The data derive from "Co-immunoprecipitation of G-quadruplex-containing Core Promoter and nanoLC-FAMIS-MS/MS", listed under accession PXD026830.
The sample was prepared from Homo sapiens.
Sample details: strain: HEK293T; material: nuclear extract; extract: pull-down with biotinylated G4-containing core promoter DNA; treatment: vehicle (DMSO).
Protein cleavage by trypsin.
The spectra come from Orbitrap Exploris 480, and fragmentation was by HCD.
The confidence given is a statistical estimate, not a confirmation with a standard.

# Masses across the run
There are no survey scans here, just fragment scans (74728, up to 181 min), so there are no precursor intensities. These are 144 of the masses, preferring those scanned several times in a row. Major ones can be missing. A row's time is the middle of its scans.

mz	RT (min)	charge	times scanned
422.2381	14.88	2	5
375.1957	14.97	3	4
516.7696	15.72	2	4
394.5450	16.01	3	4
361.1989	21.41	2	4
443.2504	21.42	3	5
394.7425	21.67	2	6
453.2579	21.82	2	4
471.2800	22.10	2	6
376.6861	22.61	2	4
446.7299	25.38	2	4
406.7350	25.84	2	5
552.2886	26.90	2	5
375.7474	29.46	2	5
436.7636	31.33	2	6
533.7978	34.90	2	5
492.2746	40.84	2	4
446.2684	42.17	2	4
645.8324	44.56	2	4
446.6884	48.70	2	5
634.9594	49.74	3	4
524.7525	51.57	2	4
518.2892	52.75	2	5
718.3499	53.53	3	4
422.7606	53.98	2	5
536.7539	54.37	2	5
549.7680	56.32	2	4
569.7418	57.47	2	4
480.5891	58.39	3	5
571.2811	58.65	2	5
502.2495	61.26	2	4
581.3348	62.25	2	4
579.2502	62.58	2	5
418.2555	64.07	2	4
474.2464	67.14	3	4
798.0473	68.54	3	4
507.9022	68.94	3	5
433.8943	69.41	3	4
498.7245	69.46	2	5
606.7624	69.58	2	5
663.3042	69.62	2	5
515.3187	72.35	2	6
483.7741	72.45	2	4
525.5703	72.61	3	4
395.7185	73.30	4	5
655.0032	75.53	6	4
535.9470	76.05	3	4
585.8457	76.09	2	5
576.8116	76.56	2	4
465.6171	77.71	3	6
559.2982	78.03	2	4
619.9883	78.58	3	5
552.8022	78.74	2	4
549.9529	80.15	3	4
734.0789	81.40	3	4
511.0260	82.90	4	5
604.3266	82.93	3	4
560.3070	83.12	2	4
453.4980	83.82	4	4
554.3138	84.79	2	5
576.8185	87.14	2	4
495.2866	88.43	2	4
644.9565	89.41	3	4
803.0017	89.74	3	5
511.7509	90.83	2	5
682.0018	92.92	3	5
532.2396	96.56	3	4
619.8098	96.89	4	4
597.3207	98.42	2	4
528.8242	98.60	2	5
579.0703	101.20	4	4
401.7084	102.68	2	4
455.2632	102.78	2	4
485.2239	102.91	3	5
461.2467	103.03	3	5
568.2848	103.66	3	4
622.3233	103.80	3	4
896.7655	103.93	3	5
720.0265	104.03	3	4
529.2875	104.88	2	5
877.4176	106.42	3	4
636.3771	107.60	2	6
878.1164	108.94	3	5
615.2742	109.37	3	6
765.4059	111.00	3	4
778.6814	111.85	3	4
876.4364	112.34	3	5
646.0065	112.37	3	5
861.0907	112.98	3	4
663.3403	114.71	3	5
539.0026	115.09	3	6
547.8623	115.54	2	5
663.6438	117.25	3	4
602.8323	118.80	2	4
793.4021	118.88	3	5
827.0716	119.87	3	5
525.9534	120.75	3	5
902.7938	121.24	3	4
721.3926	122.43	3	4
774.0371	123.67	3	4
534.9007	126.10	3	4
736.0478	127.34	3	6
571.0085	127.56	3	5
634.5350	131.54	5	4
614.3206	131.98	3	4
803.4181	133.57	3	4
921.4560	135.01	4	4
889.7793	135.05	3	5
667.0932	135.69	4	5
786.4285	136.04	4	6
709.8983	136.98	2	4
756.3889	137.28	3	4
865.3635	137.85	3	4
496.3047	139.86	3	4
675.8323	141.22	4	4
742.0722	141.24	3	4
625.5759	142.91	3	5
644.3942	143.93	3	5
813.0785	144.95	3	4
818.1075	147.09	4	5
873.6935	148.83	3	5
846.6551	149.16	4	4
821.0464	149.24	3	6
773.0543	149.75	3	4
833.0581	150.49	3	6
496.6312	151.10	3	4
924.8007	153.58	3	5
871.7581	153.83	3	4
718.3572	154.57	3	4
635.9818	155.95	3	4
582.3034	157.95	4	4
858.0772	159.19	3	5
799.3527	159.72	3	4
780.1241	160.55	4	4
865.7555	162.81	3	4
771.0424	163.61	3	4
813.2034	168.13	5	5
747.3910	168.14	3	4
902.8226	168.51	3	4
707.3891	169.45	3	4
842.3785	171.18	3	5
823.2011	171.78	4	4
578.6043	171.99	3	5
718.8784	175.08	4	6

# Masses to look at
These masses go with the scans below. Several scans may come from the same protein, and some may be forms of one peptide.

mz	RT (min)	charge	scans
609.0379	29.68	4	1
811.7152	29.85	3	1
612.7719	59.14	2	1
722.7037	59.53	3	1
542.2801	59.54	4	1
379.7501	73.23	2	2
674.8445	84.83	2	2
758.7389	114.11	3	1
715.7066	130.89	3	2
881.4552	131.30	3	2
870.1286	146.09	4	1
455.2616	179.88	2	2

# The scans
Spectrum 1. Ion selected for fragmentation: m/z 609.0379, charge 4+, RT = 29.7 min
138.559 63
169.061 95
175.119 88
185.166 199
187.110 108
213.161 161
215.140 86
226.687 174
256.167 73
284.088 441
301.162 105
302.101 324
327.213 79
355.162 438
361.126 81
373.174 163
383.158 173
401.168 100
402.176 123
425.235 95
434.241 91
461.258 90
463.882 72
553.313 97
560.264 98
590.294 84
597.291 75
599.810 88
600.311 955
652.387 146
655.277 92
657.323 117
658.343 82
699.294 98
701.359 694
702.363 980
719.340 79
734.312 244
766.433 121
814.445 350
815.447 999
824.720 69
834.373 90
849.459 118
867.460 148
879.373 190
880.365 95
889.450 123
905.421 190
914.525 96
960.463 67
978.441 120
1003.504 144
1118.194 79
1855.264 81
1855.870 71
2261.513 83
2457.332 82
Assignments: 719.340: y6 | 879.373: y7 | 978.441: y8 | 655.277: y11(2+) | 734.312: y13(2+) | 834.373: y15(2+) | 327.213: b3 | 553.313: b5 | 652.387: b6 | 766.433: b7 | 434.241: b8(2+) | 849.459: b8-H2O | 425.235: b8-H2O(2+)
Best match: AVRPEVNTVASSDEVC[+57.0215]DGDREK
Chance of being right: 0.90
Protein: Lysine-specific demethylase PHF2 (PHF2, O75151)

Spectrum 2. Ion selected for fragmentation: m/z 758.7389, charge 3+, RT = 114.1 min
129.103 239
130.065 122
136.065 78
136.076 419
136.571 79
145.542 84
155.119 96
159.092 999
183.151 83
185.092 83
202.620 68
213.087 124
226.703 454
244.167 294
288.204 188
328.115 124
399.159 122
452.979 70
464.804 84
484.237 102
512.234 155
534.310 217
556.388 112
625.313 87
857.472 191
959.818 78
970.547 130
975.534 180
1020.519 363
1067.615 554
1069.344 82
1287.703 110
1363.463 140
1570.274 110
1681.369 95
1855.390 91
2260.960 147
Assignments: 244.167: y2 | 556.388: y5 | 970.547: y9 | 1067.615: y10 | 534.310: y10(2+) | 1020.519: b8 | 129.103: y1-H2O | 185.092: internal PD-CO | 213.087: internal PD | 328.115: internal PDD | 512.234: internal PDDAL | 136.076: immonium Y | 159.092: immonium W
Best match: KLSWVENYWPDDALLAKPK selected as M+1
Chance of being right: 0.90
Protein: Lysine-specific demethylase PHF2 (PHF2, O75151)

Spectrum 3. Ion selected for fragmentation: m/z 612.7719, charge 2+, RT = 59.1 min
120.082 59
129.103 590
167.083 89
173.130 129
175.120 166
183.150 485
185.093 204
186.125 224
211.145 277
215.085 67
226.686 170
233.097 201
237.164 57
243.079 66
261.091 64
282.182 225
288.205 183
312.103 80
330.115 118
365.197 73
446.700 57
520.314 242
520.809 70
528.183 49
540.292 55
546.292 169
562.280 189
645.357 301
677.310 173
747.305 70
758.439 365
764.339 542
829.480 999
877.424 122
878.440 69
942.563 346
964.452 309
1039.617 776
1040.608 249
Assignments: 175.120: y1 | 562.280: y4 | 677.310: y5 | 764.339: y6 | 877.424: y7 | 964.452: y8 | 261.091: b2 | 747.305: y6-NH3 | 243.079: b2-H2O | 330.115: b3-H2O | 233.097: a2
Best match: EMSLSDC[+57.0215]LNR
Chance of being right: 0.99
Protein: Centromere protein I (CENPI, Q92674)

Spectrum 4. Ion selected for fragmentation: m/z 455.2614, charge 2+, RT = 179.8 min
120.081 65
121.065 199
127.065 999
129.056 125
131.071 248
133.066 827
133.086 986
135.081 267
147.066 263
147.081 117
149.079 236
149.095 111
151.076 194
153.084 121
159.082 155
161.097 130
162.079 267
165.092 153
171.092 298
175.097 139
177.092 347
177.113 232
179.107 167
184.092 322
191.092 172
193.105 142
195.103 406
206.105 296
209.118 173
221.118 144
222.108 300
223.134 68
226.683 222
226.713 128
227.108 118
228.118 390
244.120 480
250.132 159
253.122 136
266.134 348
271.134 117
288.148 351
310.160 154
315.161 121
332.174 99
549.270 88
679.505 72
Assignments: 315.161: b4
Best match: VSAGHTPLK
Chance of being right: 0.60
Protein: Trans-2,3-enoyl-CoA reductase-like (TECRL, Q5HYJ1), if the peptide is right

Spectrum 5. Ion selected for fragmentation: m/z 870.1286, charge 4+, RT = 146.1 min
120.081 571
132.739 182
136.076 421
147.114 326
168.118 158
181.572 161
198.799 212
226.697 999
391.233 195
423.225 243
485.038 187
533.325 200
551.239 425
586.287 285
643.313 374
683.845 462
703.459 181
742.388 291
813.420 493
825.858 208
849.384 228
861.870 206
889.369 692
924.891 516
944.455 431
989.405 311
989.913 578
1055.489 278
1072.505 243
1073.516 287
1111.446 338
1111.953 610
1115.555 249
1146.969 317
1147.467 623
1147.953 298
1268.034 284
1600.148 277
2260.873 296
Assignments: 147.114: y1 | 423.225: y3 | 586.287: y4 | 643.313: y5 | 742.388: y6 | 813.420: y7 | 944.455: y8 | 1072.505: y9 | 551.239: b5 | 889.369: b16(2+) | 924.891: b17(2+) | 989.405: b18(2+) | 1111.446: b20(2+) | 1146.969: b21(2+) | 1055.489: y9-NH3 | 120.081: immonium F | 136.076: immonium Y | 989.913: b18(2+) 13C | 1073.516: y9 13C | 1111.953: b20(2+) 13C | 1147.467: b21(2+) 13C
Best match: HGQNNPVGDYEHADDQAEEDALQMAVGYFEK
Chance of being right: 0.90
Protein: Centromere protein I (CENPI, Q92674)

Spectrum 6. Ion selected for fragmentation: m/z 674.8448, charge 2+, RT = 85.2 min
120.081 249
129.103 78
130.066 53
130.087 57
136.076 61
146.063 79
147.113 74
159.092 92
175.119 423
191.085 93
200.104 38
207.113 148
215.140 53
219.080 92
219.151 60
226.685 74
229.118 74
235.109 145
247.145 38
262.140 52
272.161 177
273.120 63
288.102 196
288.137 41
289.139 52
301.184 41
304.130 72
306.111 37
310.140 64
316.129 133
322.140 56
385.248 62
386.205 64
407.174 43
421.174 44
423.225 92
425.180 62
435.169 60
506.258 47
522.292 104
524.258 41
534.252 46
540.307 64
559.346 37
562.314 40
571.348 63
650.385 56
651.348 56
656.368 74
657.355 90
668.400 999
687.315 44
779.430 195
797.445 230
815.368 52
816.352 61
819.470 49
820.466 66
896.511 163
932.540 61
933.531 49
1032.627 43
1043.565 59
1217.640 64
Assignments: 147.113: y1 | 571.348: y5 | 668.400: y6 | 797.445: y7 | 896.511: y8 | 1043.565: y9 | 522.292: y9(2+) | 1217.640: y11 | 219.080: b2 | 306.111: b3 | 129.103: y1-H2O | 130.087: y1-NH3 | 650.385: y6-H2O | 779.430: y7-H2O | 288.102: b3-H2O | 435.169: b4-H2O | 191.085: a2 | 207.113: internal SF-CO | 219.151: internal FV-CO | 229.118: internal VE | 235.109: internal SF | 247.145: internal FV | 304.130: internal SSF-H2O | 310.140: internal PPD | 322.140: internal SSF | 423.225: internal VEPP | 120.081: immonium F
Best match: MSSFVEPPDIVK
Chance of being right: 0.99
Protein: Lysine-specific demethylase PHF2 (PHF2, O75151)

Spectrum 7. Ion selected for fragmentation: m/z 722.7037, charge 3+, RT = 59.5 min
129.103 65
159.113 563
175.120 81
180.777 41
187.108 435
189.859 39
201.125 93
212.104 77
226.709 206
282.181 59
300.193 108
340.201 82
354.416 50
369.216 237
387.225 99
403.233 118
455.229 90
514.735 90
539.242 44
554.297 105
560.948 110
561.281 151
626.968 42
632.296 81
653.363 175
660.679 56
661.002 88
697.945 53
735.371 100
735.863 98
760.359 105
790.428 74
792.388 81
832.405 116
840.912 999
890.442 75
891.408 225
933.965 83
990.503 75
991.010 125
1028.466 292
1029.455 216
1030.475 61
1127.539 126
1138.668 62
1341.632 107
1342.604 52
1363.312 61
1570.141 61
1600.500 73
Assignments: 175.120: y1 | 403.233: y3 | 632.296: y5 | 760.359: y6 | 891.408: y7 | 1028.466: y8 | 514.735: y8(2+) | 1127.539: y9 | 1341.632: y11 | 735.371: y12(2+) | 792.388: y13(2+) | 840.912: y14(2+) | 890.442: y15(2+) | 933.965: y16(2+) | 990.503: y17(2+) | 660.679: y17(3+) | 187.108: b2 | 300.193: b3 | 387.225: b4 | 1138.668: b11 | 832.405: y14-NH3(2+) | 282.181: b3-H2O | 369.216: b4-H2O | 159.113: a2 | 201.125: internal LS | 212.104: internal PN | 340.201: internal PNK | 455.229: internal PNKD | 554.297: internal PNKDV | 653.363: internal PNKDVV | 991.010: y17(2+) 13C
Best match: SVLSVPNKDVVHMQNDVER
Chance of being right: 0.99
Protein: Lysine-specific demethylase PHF2 (PHF2, O75151)

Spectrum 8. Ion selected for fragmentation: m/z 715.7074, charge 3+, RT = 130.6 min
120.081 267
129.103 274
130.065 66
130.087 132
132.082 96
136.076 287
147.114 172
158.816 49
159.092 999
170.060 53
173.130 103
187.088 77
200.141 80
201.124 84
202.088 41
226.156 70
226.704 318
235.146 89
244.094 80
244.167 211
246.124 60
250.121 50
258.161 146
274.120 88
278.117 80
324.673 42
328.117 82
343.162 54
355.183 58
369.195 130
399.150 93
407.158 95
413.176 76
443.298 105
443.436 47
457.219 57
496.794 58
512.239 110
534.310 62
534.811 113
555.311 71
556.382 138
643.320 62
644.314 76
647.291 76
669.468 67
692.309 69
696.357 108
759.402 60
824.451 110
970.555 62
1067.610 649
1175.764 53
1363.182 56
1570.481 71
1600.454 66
Assignments: 147.114: y1 | 244.167: y2 | 443.298: y4 | 556.382: y5 | 669.468: y6 | 970.555: y9 | 1067.610: y10 | 534.310: y10(2+) | 201.124: b2 | 129.103: y1-H2O | 130.087: y1-NH3 | 226.156: y2-H2O | 369.195: b3-H2O | 173.130: a2 | 200.141: internal AK | 244.094: internal EN | 246.124: internal SW-CO | 250.121: internal NY-CO | 274.120: internal SW | 278.117: internal NY | 328.117: internal PDD | 343.162: internal VEN | 399.150: internal PDDA | 407.158: internal ENY | 512.239: internal PDDAL | 136.076: immonium Y | 159.092: immonium W
Best match: LSWVENYWPDDALLAKPK
Chance of being right: 0.90
Protein: Lysine-specific demethylase PHF2 (PHF2, O75151)

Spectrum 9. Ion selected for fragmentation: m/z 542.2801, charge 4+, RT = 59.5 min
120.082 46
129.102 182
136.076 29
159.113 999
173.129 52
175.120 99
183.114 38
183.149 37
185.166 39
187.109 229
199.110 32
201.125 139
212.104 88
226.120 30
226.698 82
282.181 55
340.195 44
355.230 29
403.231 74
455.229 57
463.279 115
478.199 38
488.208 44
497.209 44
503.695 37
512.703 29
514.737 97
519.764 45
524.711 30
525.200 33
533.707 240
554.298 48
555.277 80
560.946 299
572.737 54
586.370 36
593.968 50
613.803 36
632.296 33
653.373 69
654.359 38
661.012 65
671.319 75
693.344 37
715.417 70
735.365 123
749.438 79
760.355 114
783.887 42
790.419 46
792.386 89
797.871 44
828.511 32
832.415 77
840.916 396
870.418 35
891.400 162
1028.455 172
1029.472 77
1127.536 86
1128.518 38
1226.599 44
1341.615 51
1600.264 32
Same neutral mass as scan 7, in a different charge state and at about the same time. Recurring here: scan 7's y7, y8, y8(2+), y9, y11, y12(2+), y13(2+) and y14(2+).
Assignments: 175.120: y1 | 403.231: y3 | 632.296: y5 | 760.355: y6 | 891.400: y7 | 1028.455: y8 | 514.737: y8(2+) | 1127.536: y9 | 1226.599: y10 | 613.803: y10(2+) | 1341.615: y11 | 671.319: y11(2+) | 735.365: y12(2+) | 792.386: y13(2+) | 840.916: y14(2+) | 560.946: y14(3+) | 593.968: y15(3+) | 187.109: b2 | 282.181: b3-H2O | 159.113: a2 | 173.129: internal LS-CO | 183.114: internal LS-H2O | 201.125: internal LS | 212.104: internal PN | 455.229: internal PNKD | 554.298: internal PNKDV
Best match: SVLSVPNKDVVHMQNDVER
Chance of being right: 0.99
Protein: Lysine-specific demethylase PHF2 (PHF2, O75151)

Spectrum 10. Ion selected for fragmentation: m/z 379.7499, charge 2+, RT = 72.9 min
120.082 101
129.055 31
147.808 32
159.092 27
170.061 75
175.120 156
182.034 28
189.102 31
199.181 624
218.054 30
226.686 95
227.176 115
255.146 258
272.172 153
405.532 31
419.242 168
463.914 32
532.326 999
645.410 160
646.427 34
Assignments: no assignments
Best match: no peptide assigned

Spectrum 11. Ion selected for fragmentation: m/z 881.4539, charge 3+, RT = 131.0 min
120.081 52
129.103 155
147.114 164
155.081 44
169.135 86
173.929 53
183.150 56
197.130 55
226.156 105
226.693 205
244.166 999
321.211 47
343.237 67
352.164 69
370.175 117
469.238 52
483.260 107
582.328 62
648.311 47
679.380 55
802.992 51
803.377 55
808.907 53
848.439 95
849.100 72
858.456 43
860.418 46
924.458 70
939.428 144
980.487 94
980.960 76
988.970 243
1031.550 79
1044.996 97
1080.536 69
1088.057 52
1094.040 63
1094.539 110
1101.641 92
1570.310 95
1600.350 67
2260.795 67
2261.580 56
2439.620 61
Assignments: 147.114: y1 | 244.166: y2 | 343.237: y3 | 980.487: y17(2+) | 848.439: y23(3+) | 197.130: b2 | 469.238: b5 | 582.328: b6 | 924.458: b17(2+) | 988.970: b18(2+) | 1094.040: b20(2+) | 129.103: y1-H2O | 169.135: a2 | 226.156: a3 | 155.081: internal PG | 370.175: internal PGSQ | 483.260: internal PGSQL | 120.081: immonium F | 1094.539: b20(2+) 13C
Best match: VPGSQLTLGYMEEHGFTEPILVPK
Chance of being right: 0.90
Protein: Lysine-specific demethylase PHF2 (PHF2, O75151)

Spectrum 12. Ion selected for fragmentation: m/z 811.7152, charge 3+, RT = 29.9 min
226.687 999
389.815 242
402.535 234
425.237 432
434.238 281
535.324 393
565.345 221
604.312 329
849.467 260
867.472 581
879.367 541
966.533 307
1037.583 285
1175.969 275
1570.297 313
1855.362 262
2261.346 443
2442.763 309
Assignments: 604.312: y5 | 879.367: y7 | 867.472: b8 | 434.238: b8(2+) | 966.533: b9 | 1037.583: b10 | 849.467: b8-H2O | 425.237: b8-H2O(2+)
Best match: AVRPEVNTVASSDEVC[+57.0215]DGDREK
Chance of being right: 0.60
Protein: Lysine-specific demethylase PHF2 (PHF2, O75151), if the peptide is right

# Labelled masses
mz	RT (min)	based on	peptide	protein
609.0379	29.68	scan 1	AVRPEVNTVASSDEVC[+57.0215]DGDREK	PHF2
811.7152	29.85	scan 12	AVRPEVNTVASSDEVC[+57.0215]DGDREK (uncertain)	PHF2, if the peptide is right
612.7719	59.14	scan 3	EMSLSDC[+57.0215]LNR	CENPI
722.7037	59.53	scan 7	SVLSVPNKDVVHMQNDVER	PHF2
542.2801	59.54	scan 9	SVLSVPNKDVVHMQNDVER	PHF2
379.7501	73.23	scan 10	unknown	-
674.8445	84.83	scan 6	MSSFVEPPDIVK	PHF2
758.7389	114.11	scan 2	KLSWVENYWPDDALLAKPK selected as M+1	PHF2
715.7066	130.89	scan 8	LSWVENYWPDDALLAKPK	PHF2
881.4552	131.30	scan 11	VPGSQLTLGYMEEHGFTEPILVPK	PHF2
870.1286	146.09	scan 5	HGQNNPVGDYEHADDQAEEDALQMAVGYFEK	CENPI
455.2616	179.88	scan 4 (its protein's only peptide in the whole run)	VSAGHTPLK (uncertain)	TECRL, if the peptide is right (rests on one peptide)

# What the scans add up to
- Scans 1, 2, 6, 7, 8, 9 and 11: 6 peptides of Lysine-specific demethylase PHF2 (PHF2, O75151). These scans cover residues 108-131, 202-232, 448-469 and 570-588 of its 1096 residues. Scan 12 may belong here too.
- Scans 3 and 5: 2 peptides of Centromere protein I (CENPI, Q92674). These scans cover residues 45-75 and 326-335 of its 756 residues.